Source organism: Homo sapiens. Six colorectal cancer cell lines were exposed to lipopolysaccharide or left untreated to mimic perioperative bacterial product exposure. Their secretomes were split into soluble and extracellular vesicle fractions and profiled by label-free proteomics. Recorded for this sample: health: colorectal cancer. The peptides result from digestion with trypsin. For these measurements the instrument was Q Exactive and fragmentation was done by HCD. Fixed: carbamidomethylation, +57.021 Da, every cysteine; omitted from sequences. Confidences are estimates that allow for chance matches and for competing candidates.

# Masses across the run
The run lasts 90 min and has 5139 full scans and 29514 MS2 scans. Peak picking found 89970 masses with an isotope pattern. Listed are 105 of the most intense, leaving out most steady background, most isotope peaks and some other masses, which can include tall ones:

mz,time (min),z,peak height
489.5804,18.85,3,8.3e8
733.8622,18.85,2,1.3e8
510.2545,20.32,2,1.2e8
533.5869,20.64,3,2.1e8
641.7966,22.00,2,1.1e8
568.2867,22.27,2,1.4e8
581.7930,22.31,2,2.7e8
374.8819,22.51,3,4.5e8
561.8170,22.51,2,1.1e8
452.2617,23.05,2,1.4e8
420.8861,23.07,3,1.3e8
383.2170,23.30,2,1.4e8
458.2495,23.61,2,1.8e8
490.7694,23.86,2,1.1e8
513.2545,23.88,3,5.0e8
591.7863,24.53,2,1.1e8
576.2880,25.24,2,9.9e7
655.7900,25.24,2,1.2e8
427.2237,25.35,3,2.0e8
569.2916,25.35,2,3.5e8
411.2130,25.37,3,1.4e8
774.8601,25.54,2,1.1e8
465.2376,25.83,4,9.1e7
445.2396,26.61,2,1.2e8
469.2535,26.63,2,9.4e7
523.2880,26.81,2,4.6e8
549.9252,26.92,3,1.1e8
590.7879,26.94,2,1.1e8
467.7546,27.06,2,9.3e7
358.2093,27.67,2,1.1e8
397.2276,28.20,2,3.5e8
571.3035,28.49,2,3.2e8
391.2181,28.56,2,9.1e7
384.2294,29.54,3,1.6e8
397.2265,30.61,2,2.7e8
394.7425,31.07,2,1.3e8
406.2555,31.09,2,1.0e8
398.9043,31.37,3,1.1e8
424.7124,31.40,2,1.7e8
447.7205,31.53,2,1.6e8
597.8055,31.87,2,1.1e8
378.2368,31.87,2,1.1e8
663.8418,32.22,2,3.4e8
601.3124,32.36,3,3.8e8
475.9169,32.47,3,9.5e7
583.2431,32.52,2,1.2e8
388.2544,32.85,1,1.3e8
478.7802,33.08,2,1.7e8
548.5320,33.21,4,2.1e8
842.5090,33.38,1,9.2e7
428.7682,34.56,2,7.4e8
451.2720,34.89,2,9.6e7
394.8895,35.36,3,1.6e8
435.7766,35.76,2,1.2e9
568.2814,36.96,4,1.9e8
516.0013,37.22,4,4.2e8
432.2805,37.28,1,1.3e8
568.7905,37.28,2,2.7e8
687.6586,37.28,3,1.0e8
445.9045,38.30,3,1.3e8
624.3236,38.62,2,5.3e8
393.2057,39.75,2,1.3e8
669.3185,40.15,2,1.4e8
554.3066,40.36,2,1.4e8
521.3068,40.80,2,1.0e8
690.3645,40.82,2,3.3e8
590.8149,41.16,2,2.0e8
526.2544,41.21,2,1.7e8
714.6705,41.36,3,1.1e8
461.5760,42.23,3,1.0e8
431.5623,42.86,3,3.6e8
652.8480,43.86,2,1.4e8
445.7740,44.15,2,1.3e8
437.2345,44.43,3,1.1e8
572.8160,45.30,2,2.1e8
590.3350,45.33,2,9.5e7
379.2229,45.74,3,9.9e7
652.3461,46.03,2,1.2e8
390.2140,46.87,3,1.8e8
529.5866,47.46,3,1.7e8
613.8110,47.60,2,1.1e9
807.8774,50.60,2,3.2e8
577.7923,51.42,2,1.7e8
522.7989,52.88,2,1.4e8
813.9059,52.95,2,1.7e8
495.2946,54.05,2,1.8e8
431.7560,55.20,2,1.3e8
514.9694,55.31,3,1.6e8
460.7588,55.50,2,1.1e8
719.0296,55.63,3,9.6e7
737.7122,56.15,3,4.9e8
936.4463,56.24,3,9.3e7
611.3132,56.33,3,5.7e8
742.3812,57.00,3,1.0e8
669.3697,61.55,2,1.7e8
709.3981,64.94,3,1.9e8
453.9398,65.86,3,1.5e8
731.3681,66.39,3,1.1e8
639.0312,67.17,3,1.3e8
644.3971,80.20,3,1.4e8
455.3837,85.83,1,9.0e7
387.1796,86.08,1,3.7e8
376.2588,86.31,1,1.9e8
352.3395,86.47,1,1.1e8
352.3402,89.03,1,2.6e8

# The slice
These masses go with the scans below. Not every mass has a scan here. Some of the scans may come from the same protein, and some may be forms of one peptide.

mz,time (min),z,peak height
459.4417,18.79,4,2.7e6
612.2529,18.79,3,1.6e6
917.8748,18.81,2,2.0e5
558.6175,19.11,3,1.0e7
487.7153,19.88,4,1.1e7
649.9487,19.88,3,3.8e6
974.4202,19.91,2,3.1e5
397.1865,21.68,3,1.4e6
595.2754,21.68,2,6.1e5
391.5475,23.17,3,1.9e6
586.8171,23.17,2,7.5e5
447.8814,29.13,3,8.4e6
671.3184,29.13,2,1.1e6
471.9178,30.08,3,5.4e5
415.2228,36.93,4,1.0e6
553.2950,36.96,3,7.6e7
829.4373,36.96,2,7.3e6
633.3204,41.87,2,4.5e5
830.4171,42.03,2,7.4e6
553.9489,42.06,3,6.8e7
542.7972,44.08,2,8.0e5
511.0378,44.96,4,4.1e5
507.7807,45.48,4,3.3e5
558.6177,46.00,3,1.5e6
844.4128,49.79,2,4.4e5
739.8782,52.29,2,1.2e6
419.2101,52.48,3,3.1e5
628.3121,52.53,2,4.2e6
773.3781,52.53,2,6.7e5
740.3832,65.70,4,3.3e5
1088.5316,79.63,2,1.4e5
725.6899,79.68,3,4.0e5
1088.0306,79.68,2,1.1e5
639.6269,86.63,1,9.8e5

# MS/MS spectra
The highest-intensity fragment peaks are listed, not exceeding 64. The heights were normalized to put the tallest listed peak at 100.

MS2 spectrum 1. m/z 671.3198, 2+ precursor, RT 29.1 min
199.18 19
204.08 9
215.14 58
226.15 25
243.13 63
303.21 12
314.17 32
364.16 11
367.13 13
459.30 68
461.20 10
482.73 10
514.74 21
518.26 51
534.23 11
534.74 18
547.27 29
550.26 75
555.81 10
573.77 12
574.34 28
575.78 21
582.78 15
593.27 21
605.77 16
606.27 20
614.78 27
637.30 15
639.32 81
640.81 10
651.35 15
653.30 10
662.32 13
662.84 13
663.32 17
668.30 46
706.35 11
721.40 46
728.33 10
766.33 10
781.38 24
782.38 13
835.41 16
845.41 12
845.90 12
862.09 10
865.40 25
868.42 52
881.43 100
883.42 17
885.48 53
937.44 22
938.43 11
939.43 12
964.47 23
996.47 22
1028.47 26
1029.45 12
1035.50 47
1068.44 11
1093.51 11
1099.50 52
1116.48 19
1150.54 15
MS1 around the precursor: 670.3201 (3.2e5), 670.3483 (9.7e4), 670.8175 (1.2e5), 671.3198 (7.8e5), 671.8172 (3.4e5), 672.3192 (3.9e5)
Peaks accounted for: 215.14 a2; 243.13 b2; 303.21 y2; 314.17 b3; 459.30 y4; 461.20 b4; 514.74 y8++; 518.26 y9-CH4SO++; 550.26 y9++; 574.34 y5; 582.78 y10-CH4SO++; 605.77 y10-H2O++; 606.27 y10-NH3++; 614.78 y10++; 639.32 precursor-CH4SO++; 662.32 precursor-H2O++; 721.40 y6; 881.43 y7; 964.47 y8-CH4SO; 1028.47 y8; 1035.50 y9-CH4SO; 1099.50 y9
Rank 1: LEAM[Oxidation]CFDGVKR
Chance of being right: 99%
Next best: none found
Likely also present: STGPGASLGTGYDR/2 at m/z 669.82, with 668.30 y6; 781.38 y7; 868.42 y8; 996.47 y10

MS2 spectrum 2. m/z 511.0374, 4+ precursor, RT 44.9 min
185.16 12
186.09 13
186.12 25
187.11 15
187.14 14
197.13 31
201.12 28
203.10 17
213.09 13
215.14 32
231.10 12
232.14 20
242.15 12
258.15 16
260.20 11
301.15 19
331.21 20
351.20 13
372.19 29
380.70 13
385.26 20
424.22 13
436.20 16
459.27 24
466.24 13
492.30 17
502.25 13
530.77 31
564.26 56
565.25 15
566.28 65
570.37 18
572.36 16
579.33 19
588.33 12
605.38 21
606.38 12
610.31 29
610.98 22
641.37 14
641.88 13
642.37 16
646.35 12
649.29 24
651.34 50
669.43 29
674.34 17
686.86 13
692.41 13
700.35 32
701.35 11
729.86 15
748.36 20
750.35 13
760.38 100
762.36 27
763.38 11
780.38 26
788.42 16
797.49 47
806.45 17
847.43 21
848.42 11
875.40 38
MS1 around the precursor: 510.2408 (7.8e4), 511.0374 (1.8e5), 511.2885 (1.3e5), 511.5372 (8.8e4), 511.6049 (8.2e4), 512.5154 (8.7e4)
Peaks accounted for: 242.15 b3; 301.15 int(GKD); 372.19 int(AGKD); 436.20 y3; 502.25 y8++; 530.77 y9++; 564.26 y4; 566.28 y10++; 570.37 b6; 641.37 b14++; 651.34 y12++; 669.43 b7; 686.86 y13++; 760.38 y6; 797.49 b9; 875.40 y7
Rank 1: AGIKVTVAGLAGKDPVQCSR[Methyl]
Chance of being right: 90%
Next best: none found

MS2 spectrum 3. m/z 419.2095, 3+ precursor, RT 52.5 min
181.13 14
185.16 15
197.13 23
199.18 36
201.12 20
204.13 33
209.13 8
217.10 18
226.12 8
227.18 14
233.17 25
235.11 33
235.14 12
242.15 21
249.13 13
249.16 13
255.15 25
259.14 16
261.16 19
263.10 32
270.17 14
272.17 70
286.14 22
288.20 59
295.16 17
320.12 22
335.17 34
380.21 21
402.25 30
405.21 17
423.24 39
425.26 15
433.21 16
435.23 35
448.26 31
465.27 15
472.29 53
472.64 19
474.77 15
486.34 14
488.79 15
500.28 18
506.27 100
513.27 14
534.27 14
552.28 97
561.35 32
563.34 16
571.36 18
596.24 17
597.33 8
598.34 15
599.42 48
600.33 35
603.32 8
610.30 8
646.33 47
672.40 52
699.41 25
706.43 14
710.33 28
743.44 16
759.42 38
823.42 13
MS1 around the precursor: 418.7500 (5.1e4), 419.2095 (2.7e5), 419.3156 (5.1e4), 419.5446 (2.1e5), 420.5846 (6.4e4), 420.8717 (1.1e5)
Peaks accounted for: 235.11 a2; 255.15 y2-NH3; 263.10 b2; 272.17 y2; 286.14 int(DGI); 320.12 b3; 405.21 a4; 433.21 b4; 435.23 y3; 506.27 y4; 603.32 b6; 646.33 y6-CH4SO; 710.33 y6; 759.42 y7-CH4SO; 823.42 y7
Rank 1: FDGILGM[Oxidation]AYPR
Chance of being right: 99%
Next best: none found

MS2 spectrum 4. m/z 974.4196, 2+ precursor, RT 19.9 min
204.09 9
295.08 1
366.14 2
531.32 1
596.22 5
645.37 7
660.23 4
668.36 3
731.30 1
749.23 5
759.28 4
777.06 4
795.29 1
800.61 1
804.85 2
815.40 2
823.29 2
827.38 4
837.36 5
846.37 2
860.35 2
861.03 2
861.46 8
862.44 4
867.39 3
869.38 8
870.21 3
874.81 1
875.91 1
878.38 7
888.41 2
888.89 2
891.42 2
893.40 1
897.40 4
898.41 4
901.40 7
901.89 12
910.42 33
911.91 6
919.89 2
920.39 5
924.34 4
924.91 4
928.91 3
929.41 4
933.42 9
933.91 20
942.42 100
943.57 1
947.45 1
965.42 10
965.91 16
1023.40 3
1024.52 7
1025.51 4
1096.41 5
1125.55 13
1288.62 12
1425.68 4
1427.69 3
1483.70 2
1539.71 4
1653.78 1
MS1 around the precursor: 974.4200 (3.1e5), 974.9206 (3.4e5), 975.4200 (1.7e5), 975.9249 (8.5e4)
Peaks accounted for: 295.08 b2; 531.32 y4; 596.22 b6-CH4SO; 645.37 y5; 660.23 b6; 759.28 b7-CH4SO; 795.29 a7; 823.29 b7; 827.38 y14++; 861.46 y7; 924.34 b8; 942.42 precursor-CH4SO++; 965.42 precursor-H2O++; 965.91 precursor-NH3++; 1023.40 b9-CH4SO; 1024.52 y8; 1125.55 y9; 1288.62 y10; 1425.68 y11; 1539.71 y13; 1653.78 y14
Rank 1: M[Oxidation]M[Oxidation]NGGHYTYSENRVEK
Chance of being right: 99%
Next best: none found

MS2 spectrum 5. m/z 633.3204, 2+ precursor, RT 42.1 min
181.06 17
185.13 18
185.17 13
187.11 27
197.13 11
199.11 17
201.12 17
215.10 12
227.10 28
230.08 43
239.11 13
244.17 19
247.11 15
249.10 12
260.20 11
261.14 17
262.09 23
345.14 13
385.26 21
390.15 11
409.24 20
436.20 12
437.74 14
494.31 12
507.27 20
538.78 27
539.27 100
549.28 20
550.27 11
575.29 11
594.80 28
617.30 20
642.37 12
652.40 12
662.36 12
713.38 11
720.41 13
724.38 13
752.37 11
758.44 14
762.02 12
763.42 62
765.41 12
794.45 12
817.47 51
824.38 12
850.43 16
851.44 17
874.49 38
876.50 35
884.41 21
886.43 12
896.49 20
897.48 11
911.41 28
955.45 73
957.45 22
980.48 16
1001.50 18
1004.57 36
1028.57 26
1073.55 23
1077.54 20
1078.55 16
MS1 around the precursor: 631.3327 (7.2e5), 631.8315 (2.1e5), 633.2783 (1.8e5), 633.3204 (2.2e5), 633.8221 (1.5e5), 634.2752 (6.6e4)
Peaks accounted for: 262.09 b2; 390.15 b3; 436.20 y3; 549.28 y4; 662.36 y5; 763.42 y6; 876.50 y7; 1004.57 y8
Rank 1: NM[Oxidation]QITILTCR
Chance of being right: 99%
Next best: none found

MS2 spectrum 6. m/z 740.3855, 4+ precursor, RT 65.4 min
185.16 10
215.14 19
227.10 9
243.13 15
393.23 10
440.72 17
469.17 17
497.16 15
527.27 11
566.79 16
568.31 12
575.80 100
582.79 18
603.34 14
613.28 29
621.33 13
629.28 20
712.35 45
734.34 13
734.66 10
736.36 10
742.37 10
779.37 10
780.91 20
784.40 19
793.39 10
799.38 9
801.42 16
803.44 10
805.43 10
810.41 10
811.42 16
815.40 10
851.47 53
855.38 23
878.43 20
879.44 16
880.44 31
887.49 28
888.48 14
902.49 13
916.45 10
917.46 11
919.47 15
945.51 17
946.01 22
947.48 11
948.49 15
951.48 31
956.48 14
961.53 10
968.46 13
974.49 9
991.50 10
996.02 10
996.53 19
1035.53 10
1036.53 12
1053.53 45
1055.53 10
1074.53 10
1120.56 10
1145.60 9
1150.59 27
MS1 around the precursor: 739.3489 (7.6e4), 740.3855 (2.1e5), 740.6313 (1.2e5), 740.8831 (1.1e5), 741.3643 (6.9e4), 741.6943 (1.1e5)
Peaks accounted for: 215.14 a2; 243.13 b2; 629.28 b5; 851.47 y15++; 855.38 b7; 945.51 y17++; 946.01 y17++ isotope; 968.46 b8; 996.02 y18++; 996.53 y18++ isotope; 1145.60 y10
Rank 1: VE[Methyl]EQEPELTSTPNFVVEVIKNDDGKK
Chance of being right: 35%
Next best: none found

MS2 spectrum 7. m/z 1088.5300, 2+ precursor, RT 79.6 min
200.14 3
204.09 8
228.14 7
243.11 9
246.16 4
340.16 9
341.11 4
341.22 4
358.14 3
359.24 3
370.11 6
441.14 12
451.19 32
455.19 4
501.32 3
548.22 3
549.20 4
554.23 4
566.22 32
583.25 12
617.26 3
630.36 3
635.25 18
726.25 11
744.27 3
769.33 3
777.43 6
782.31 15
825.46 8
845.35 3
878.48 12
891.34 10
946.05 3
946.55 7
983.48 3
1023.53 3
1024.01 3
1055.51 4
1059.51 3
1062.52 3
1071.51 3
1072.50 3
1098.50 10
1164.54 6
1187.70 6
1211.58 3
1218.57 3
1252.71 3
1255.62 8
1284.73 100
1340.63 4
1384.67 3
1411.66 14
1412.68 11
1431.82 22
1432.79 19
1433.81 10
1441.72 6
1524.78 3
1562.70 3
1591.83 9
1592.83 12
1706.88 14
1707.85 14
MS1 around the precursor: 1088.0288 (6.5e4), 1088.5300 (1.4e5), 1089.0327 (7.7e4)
Peaks accounted for: 243.11 int(GGQ); 246.16 y2; 340.16 int(PGGQ); 358.14 int(GGQD); 359.24 y3; 451.19 b5-H2O; 455.19 int(PGGQD); 501.32 y5; 566.22 b6-H2O; 630.36 y6; 726.25 b7-H2O; 744.27 b7; 777.43 y7; 878.48 y8; 891.34 b8; 1023.53 y19++; 1187.70 y11; 1284.73 y12; 1431.82 y13; 1591.83 y14; 1592.83 y14 isotope; 1706.88 y15
Rank 1: EPGGQDCFPVPLTFEAALAR with an M+1 precursor
Chance of being right: 99%
Next best: none found

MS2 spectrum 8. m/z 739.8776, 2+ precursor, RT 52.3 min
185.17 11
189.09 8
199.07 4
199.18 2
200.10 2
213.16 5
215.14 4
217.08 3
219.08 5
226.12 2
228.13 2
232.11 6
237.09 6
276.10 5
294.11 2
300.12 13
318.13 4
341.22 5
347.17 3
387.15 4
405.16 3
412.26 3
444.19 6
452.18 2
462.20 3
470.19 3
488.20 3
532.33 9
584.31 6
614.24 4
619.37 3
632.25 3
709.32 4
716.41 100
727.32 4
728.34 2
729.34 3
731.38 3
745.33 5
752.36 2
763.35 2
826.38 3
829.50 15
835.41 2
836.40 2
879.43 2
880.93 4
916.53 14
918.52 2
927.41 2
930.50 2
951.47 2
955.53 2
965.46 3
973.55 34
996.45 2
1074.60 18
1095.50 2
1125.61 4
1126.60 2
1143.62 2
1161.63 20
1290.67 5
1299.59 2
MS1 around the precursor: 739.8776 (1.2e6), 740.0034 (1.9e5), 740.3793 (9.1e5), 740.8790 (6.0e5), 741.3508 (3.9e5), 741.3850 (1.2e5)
Peaks accounted for: 189.09 b2; 199.07 int(SE-H2O); 217.08 int(SE); 300.12 b3-H2O; 318.13 b3; 387.15 b4-H2O; 405.16 b4; 488.20 b5-H2O; 532.33 y4; 632.25 b7-H2O; 716.41 y6; 745.33 b8-H2O; 763.35 b8; 829.50 y7; 916.53 y8; 955.53 y9-H2O; 973.55 y9; 1074.60 y10; 1143.62 y11-H2O; 1161.63 y11; 1290.67 y12
Rank 1: TSESTGSLPSPFLR
Chance of being right: 99%
Next best: none found

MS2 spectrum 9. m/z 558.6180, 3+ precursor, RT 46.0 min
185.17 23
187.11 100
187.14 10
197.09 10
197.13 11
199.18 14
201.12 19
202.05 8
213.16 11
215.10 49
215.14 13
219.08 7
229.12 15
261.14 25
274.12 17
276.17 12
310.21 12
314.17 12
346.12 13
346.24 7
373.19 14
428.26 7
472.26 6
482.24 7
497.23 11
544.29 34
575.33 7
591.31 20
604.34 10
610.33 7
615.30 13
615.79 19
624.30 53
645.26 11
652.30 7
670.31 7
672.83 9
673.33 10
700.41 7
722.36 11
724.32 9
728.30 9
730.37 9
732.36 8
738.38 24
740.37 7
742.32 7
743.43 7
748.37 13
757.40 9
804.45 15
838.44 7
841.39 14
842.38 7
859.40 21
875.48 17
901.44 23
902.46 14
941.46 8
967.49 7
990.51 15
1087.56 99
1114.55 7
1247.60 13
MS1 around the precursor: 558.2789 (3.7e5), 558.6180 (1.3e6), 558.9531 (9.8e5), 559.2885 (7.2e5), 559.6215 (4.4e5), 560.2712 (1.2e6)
Peaks accounted for: 185.17 int(VI-CO); 187.11 a2; 197.09 b2-H2O; 201.12 int(SL); 213.16 int(VI); 215.10 b2; 274.12 int(IC); 314.17 b3; 346.24 y3; 373.19 int(VIC); 472.26 int(VVIC); 544.29 y10++; 615.30 y11-H2O++; 615.79 y11-NH3++; 624.30 y11++; 730.37 y13++; 804.45 y7; 875.48 y8; 990.51 y9; 1087.56 y10; 1247.60 y11
Rank 1: DVVICPDASLE[Methyl]DAKK
Chance of being right: 75%
Next best: DVVICPDASLED[Methyl]AKK 10%
These differ only in where the modification sits.

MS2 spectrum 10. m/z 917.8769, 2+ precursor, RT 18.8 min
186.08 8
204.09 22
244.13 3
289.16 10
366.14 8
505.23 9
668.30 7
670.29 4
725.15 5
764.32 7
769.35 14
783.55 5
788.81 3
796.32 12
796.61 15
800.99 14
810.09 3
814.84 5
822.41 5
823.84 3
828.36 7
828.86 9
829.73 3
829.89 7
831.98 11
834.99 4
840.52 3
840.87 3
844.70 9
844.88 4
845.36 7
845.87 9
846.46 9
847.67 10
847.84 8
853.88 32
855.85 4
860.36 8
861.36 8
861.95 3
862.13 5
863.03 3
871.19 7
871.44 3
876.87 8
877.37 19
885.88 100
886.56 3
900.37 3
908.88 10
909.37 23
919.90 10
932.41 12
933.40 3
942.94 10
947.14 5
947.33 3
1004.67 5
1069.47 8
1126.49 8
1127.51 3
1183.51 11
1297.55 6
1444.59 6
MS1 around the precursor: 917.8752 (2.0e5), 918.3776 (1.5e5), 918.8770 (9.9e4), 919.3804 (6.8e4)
Peaks accounted for: 244.13 b2; 289.16 y2; 505.23 y4; 668.30 y5; 764.32 y13-CH4SO++; 769.35 y6; 796.32 y13++; 828.36 y14-CH4SO++; 828.86 y14-CH4SO++ isotope; 860.36 y14++; 885.88 precursor-CH4SO++; 908.88 precursor-H2O++; 909.37 precursor-NH3++; 932.41 y7; 1069.47 y8; 1126.49 y9; 1183.51 y10; 1297.55 y11; 1444.59 y12
Rank 1: DKM[Oxidation]M[Oxidation]NGGHYTYSENR
Chance of being right: 99%
Next best: none found

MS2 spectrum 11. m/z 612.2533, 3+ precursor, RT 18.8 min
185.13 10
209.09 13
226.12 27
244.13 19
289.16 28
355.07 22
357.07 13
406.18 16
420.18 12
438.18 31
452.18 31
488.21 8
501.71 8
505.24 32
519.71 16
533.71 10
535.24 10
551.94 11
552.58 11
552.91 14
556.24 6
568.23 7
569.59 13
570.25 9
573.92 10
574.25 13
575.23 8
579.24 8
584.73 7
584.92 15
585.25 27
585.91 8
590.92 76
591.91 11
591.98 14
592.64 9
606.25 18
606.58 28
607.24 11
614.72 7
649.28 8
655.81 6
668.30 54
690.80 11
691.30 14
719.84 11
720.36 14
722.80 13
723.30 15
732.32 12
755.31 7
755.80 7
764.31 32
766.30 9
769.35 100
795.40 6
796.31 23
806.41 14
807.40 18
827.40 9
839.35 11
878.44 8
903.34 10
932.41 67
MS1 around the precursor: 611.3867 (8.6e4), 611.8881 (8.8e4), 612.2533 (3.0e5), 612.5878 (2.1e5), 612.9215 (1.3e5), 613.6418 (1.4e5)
The same neutral mass as scan 10, in a different charge state and at about the same time. Recurring here: scan 10's b2, y2, y4, y5, y6, y7 and y13++.
Peaks accounted for: 226.12 b2-H2O; 244.13 b2; 289.16 y2; 452.18 b8++; 488.21 y4-NH3; 505.24 y4; 533.71 b9++; 535.24 y8++; 573.92 y14+++; 574.25 y14+++ isotope; 590.92 precursor-CH4SO+++; 606.25 precursor-H2O+++; 606.58 precursor-NH3+++; 649.28 y11++; 668.30 y5; 690.80 y12-CH4SO++; 691.30 y12-CH4SO++ isotope; 722.80 y12++; 723.30 y12++ isotope; 764.31 y13-CH4SO++; 769.35 y6; 796.31 y13++; 839.35 b8-CH4SO; 903.34 b8; 932.41 y7
Rank 1: DKM[Oxidation]M[Oxidation]NGGHYTYSENR
Chance of being right: 99%
Next best: none found

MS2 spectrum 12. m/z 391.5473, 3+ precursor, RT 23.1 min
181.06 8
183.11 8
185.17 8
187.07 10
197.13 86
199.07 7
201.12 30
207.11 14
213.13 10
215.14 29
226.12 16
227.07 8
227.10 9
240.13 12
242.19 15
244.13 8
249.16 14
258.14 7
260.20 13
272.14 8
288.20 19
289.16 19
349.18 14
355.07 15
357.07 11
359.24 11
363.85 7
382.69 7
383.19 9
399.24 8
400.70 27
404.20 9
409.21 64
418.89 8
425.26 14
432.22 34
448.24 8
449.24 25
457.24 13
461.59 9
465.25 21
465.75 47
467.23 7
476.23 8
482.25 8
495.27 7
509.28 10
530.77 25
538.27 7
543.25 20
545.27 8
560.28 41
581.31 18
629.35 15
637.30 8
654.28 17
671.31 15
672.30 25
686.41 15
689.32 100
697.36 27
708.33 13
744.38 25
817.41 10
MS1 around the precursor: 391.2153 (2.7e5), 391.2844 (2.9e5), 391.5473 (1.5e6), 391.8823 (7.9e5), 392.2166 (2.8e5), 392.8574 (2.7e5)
Peaks accounted for: 215.14 a2; 272.14 y2-NH3; 289.16 y2; 400.70 y6-NH3++; 409.21 y6++; 432.22 y3; 457.24 y7-NH3++; 465.75 y7++; 543.25 y4-NH3; 560.28 y4; 671.31 y5-H2O; 672.30 y5-NH3; 689.32 y5; 817.41 y6
Rank 1: EILKEQE[Methyl]NR
Chance of being right: 90%
Next best: none found

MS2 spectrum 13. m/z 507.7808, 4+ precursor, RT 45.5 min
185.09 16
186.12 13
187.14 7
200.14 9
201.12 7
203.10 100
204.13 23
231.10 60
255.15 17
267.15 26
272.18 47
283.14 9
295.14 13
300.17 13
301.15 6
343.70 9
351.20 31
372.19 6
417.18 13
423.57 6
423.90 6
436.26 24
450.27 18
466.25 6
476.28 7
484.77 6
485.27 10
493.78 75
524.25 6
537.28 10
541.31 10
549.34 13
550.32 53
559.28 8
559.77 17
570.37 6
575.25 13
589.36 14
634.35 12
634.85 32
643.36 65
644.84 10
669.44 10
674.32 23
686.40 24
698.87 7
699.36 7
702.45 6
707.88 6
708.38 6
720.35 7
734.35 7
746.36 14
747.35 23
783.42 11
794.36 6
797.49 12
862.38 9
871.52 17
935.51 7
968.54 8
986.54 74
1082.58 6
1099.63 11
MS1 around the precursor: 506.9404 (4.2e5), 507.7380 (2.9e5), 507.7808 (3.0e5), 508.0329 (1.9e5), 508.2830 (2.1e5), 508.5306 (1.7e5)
Relative to scan 2, the neutral mass is about 13.03 Da lighter. The peaks in common include that scan's b7 and b9. Moved by the same mass, divided by the ion's charge: scan 2's y6 to 747.35, y7 to 862.38, y9++ to 524.25, y10++ to 559.77.
Peaks accounted for: 524.25 y9++; 559.77 y10++; 669.44 b7; 747.35 y6; 797.49 b9; 862.38 y7
Rank 1: AGIKVTVAGLAGKDPVQ[Deamidated]CSR
Chance of being right: 70%
Next best: none found

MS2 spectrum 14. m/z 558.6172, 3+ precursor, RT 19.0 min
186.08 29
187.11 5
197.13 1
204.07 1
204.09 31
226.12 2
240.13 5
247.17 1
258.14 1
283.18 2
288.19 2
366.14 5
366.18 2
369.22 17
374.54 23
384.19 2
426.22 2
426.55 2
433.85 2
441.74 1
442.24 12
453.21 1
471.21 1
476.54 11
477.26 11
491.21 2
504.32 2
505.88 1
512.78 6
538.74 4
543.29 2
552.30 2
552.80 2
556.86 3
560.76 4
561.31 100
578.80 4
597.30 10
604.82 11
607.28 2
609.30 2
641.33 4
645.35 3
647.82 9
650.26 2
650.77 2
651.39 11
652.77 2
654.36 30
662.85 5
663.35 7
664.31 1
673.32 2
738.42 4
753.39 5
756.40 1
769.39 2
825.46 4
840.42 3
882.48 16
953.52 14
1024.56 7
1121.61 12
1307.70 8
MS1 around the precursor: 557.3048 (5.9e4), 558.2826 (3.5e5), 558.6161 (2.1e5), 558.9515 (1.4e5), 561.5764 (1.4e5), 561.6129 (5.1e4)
Peaks accounted for: 477.26 y9++; 543.29 b5-H2O; 561.31 b5; 641.33 y12-H2O++; 654.36 y6; 840.42 y8; 953.52 y9
Rank 1: FQVVSCIEGEPGPVR
Chance of being right: 55%
Next best: none found

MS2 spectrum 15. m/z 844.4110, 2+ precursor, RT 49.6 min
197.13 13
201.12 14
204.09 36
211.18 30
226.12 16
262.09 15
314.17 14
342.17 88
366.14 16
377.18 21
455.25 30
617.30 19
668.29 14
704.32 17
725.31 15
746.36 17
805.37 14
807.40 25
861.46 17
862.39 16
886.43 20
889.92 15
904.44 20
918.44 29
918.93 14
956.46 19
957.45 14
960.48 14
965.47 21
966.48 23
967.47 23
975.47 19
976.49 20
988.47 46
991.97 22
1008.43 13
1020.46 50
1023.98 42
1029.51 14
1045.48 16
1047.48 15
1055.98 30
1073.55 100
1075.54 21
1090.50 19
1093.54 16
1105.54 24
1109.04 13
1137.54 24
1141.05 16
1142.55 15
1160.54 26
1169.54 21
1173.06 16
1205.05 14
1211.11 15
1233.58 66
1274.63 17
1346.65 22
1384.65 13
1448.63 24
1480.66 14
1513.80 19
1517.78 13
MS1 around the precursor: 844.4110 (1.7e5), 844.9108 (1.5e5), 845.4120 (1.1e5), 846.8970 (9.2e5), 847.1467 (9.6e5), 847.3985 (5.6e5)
Peaks accounted for: 314.17 a3; 342.17 b3; 455.25 b4; 617.30 y11++; 976.49 y9; 1073.55 y10; 1233.58 y11; 1346.65 y12
Rank 1: [Formyl]-DVVICPDASLEDAKK
Chance of being right: 35%
Next best: none found

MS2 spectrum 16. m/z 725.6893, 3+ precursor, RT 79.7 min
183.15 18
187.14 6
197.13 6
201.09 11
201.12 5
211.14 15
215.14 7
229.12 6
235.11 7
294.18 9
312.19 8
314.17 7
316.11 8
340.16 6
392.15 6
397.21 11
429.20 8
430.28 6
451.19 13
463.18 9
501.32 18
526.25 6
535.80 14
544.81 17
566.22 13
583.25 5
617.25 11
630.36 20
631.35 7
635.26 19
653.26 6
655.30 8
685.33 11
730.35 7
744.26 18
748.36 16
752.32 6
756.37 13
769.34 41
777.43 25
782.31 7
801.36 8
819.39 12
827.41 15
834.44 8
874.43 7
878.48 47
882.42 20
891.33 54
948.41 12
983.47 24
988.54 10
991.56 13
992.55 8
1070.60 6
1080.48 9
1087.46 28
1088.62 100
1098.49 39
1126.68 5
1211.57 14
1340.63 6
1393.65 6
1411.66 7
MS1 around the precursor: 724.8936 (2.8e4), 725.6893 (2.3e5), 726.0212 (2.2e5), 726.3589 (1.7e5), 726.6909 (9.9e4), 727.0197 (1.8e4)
Peaks accounted for: 183.15 int(PL-CO); 187.14 int(LT-CO); 197.13 int(PV); 201.09 int(EA); 211.14 int(PL); 215.14 int(LT); 294.18 int(PVP); 312.19 int(PLT); 340.16 int(PGGQ); 430.28 y4; 451.19 b5-H2O; 501.32 y5; 535.80 y10-H2O++; 544.81 y10++; 566.22 b6-H2O; 630.36 y6; 777.43 y7; 878.48 y8; 891.33 b8; 991.56 y9; 1070.60 y10-H2O; 1087.46 b10; 1088.62 y10
Rank 1: EPGGQDCFPVPLTFEAALAR
Chance of being right: 90%
Next best: none found

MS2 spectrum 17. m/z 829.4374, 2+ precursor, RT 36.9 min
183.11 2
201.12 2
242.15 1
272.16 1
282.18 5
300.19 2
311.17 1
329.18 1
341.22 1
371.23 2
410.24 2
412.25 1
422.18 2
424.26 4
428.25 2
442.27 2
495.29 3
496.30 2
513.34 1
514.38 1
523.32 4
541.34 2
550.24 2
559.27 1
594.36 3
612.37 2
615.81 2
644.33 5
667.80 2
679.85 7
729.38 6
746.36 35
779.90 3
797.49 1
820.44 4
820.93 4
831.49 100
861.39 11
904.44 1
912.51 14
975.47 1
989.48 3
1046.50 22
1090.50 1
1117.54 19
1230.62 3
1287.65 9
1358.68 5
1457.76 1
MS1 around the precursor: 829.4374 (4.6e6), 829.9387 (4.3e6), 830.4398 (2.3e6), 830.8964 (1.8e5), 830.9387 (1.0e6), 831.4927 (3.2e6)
Peaks accounted for: 183.11 b2-H2O; 201.12 b2; 242.15 int(AGL); 272.16 int(TVA); 282.18 b3-H2O; 300.19 b3; 329.18 int(TVAG); 341.22 int(VAGL); 371.23 b4; 410.24 b5-H2O; 422.18 y3; 428.25 b5; 513.34 a6; 523.32 b6-H2O; 541.34 b6; 550.24 y4; 559.27 y10++; 594.36 b7-H2O; 612.37 b7; 615.81 y11++; 644.33 y12++; 679.85 y13++; 729.38 y14++; 746.36 y6; 779.90 y15++; 797.49 b9; 820.44 precursor-H2O++; 820.93 precursor-H2O++ isotope; 861.39 y7; 912.51 b10; 989.48 y8; 1046.50 y9; 1117.54 y10; 1230.62 y11; 1287.65 y12; 1358.68 y13; 1457.76 y14
Rank 1: VTVAGLAGKDPVQCSR
Chance of being right: 99%
Next best: none found

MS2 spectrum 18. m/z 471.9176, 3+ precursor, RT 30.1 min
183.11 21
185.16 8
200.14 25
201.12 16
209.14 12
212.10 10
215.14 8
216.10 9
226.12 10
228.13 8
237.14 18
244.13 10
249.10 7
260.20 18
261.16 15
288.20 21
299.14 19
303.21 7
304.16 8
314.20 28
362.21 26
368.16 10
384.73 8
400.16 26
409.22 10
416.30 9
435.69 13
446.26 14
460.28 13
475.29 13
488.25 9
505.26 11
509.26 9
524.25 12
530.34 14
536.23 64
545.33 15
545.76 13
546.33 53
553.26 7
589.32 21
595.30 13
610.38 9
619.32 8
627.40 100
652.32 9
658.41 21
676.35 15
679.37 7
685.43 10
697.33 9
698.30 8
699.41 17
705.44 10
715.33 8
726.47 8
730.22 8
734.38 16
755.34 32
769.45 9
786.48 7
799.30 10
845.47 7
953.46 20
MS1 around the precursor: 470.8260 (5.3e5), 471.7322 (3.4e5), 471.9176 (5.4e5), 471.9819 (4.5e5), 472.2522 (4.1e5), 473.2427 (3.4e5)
Peaks accounted for: 244.13 y2-NH3; 261.16 y2; 299.14 a2; 362.21 y3; 475.29 y4; 546.33 y5; 755.34 b6
Rank 1: YYDKNAIAITNK
Chance of being right: 90%
Next best: none found

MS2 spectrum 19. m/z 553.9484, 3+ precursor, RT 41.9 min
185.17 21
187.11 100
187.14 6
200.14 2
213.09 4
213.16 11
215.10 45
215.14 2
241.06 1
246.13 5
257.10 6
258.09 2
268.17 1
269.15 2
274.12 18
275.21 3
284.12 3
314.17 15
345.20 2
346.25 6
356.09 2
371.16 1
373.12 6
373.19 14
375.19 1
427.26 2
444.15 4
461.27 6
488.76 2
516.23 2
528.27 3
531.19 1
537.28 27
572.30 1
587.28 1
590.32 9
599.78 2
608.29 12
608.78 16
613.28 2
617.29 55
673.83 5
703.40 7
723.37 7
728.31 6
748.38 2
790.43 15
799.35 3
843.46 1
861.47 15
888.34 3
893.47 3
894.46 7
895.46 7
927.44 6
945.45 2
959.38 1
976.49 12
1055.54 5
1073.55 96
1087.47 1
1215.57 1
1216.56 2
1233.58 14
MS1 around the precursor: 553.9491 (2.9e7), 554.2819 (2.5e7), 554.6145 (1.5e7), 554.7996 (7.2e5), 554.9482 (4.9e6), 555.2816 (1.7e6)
Peaks accounted for: 185.17 int(VI-CO); 187.11 a2; 200.14 int(AK); 213.09 int(PD); 213.16 int(VI); 215.10 b2; 246.13 int(IC-CO); 258.09 int(CP); 274.12 int(IC); 275.21 y2; 284.12 int(PDA); 314.17 b3; 346.25 y3; 371.16 int(PDAS); 373.12 int(CPD); 373.19 int(VIC); 427.26 b4; 444.15 int(CPDA); 461.27 y4; 488.76 y9++; 528.27 y10-H2O++; 537.28 y10++; 572.30 y5-H2O; 587.28 b5; 590.32 y5; 608.29 y11-H2O++; 608.78 y11-NH3++; 613.28 int(PDASLE); 617.29 y11++; 673.83 y12++; 703.40 y6; 723.37 y13++; 790.43 y7; 843.46 y8-H2O; 861.47 y8; 976.49 y9; 1055.54 y10-H2O; 1073.55 y10; 1215.57 y11-H2O; 1233.58 y11
Rank 1: DVVICPDASLEDAKK
Chance of being right: 99%
Next best: none found

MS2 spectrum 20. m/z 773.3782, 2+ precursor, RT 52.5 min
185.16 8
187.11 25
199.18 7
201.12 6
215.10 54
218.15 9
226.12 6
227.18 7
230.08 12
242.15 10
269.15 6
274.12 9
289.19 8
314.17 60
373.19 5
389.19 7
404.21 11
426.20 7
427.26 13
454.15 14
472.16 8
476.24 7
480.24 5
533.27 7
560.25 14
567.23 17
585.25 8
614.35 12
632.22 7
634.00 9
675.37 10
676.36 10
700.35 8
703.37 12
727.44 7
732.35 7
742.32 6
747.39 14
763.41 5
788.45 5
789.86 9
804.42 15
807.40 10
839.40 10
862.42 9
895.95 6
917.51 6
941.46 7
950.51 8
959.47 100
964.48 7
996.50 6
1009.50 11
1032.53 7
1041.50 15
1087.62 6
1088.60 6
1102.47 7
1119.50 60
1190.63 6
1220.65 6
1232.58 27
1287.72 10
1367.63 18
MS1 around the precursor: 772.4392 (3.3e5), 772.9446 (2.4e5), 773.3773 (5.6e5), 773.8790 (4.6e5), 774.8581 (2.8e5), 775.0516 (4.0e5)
Against scan 19, this peptide measures about 114.08 Da lighter. The peaks in common include that scan's b2, b3 and b4. Moved by the same mass: scan 19's y5 to 476.24 (y4 here), y7 to 676.36 (y6 here), y8 to 747.39 (y7 here), y9 to 862.42 (y8 here), y10 to 959.47 (y9 here).
Peaks accounted for: 187.11 a2; 201.12 y2-NH3; 215.10 b2; 218.15 y2; 274.12 int(IC); 314.17 b3; 373.19 int(VIC); 427.26 b4; 476.24 y4; 480.24 y9++; 560.25 y10++; 676.36 y6; 747.39 y7; 862.42 y8; 941.46 y9-H2O; 959.47 y9; 1102.47 y10-NH3; 1119.50 y10; 1232.58 y11
Rank 1: DVVICPDASLE[Methyl]DAK
Chance of being right: 75%
Next best: DVVICPDASLED[Methyl]AK 15%
These differ only in where the modification sits.

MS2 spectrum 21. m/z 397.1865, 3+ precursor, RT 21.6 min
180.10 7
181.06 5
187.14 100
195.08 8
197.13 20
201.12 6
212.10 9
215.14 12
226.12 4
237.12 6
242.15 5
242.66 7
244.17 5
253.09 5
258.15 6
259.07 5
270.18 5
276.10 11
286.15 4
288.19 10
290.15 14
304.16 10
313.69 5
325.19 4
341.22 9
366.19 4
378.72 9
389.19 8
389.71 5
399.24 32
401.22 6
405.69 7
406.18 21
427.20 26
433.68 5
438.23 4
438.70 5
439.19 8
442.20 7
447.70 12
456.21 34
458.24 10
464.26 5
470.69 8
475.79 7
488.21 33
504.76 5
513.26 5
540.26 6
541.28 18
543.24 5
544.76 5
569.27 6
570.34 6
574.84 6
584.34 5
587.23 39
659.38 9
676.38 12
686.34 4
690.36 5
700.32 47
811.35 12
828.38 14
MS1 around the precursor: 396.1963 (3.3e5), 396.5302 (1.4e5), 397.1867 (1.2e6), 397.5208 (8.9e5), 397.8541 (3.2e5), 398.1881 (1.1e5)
Peaks accounted for: 187.14 a2; 197.13 b2-H2O; 215.14 b2; 242.15 int(QL); 253.09 int(HD); 276.10 int(M[Oxidation]Q); 290.15 y2; 389.19 int(IM[Oxidation]Q); 405.69 y6-H2O++; 406.18 y6-NH3++; 427.20 y3; 442.20 b7-NH3++; 456.21 y7-CH4SO++; 488.21 y7++; 544.76 y8++; 700.32 y5; 811.35 y6-NH3; 828.38 y6
Rank 1: TIM[Oxidation]QLCHDR
Chance of being right: 99%
Next best: none found

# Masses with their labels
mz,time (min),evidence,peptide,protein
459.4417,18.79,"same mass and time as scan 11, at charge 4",DKM[Oxidation]M[Oxidation]NGGHYTYSENR,PARK7
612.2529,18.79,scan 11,DKM[Oxidation]M[Oxidation]NGGHYTYSENR,PARK7
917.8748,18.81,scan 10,DKM[Oxidation]M[Oxidation]NGGHYTYSENR,PARK7
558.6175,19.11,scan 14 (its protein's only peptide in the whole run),FQVVSCIEGEPGPVR (uncertain),"KATNB1, if the peptide is right (rests on one peptide)"
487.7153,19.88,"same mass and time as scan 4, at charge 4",M[Oxidation]M[Oxidation]NGGHYTYSENRVEK,PARK7
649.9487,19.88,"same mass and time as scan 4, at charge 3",M[Oxidation]M[Oxidation]NGGHYTYSENRVEK,PARK7
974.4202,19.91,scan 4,M[Oxidation]M[Oxidation]NGGHYTYSENRVEK,PARK7
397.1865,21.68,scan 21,TIM[Oxidation]QLCHDR,POLR2E
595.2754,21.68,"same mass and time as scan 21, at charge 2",TIM[Oxidation]QLCHDR,POLR2E
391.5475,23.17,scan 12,EILKEQE[Methyl]NR,PARK7
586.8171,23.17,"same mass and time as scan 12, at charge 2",EILKEQE[Methyl]NR,PARK7
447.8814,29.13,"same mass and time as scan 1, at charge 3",LEAM[Oxidation]CFDGVKR,EIF1AX
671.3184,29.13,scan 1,LEAM[Oxidation]CFDGVKR,EIF1AX
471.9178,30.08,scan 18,YYDKNAIAITNK,SMAP1 (or a close relative)
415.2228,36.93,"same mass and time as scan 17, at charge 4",VTVAGLAGKDPVQCSR,PARK7
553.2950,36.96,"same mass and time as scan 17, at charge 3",VTVAGLAGKDPVQCSR,PARK7
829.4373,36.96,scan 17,VTVAGLAGKDPVQCSR,PARK7
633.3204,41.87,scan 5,NM[Oxidation]QITILTCR,PSMG1
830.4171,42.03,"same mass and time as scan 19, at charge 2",DVVICPDASLEDAKK,PARK7
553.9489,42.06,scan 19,DVVICPDASLEDAKK,PARK7
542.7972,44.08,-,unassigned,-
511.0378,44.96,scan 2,AGIKVTVAGLAGKDPVQCSR[Methyl],PARK7
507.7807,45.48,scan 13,AGIKVTVAGLAGKDPVQ[Deamidated]CSR (uncertain),"PARK7, if the peptide is right"
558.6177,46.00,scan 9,DVVICPDASLE[Methyl]DAKK (site uncertain),PARK7
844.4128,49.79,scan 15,[Formyl]-DVVICPDASLEDAKK (only a guess),"PARK7, if the peptide is right"
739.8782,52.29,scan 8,TSESTGSLPSPFLR,PSMG1
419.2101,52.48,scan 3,FDGILGM[Oxidation]AYPR,CTSD
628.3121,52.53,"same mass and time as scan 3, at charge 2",FDGILGM[Oxidation]AYPR,CTSD
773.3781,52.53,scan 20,DVVICPDASLE[Methyl]DAK (site uncertain),PARK7
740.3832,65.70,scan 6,VE[Methyl]EQEPELTSTPNFVVEVIKNDDGKK (only a guess),"C1QBP, if the peptide is right"
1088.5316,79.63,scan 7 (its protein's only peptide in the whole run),EPGGQDCFPVPLTFEAALAR with an M+1 precursor,PTPRU (rests on one peptide)
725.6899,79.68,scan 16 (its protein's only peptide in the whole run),EPGGQDCFPVPLTFEAALAR,PTPRU (rests on one peptide)
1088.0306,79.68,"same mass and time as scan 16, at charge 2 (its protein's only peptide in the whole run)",EPGGQDCFPVPLTFEAALAR,PTPRU (rests on one peptide)
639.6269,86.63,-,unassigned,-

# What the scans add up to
- Scans 2, 4, 9, 10, 11, 12, 17, 19 and 20: 7 peptides of Parkinson disease protein 7 (PARK7, Q99497). These scans cover residues 29-63, 90-98 and 131-148 of its 189 residues. Scans 13 and 15 may belong here too.
- Scans 5 and 8: 2 peptides of Proteasome assembly chaperone 1 (PSMG1, O95456). These scans cover residues 161-170 and 177-190 of its 288 residues.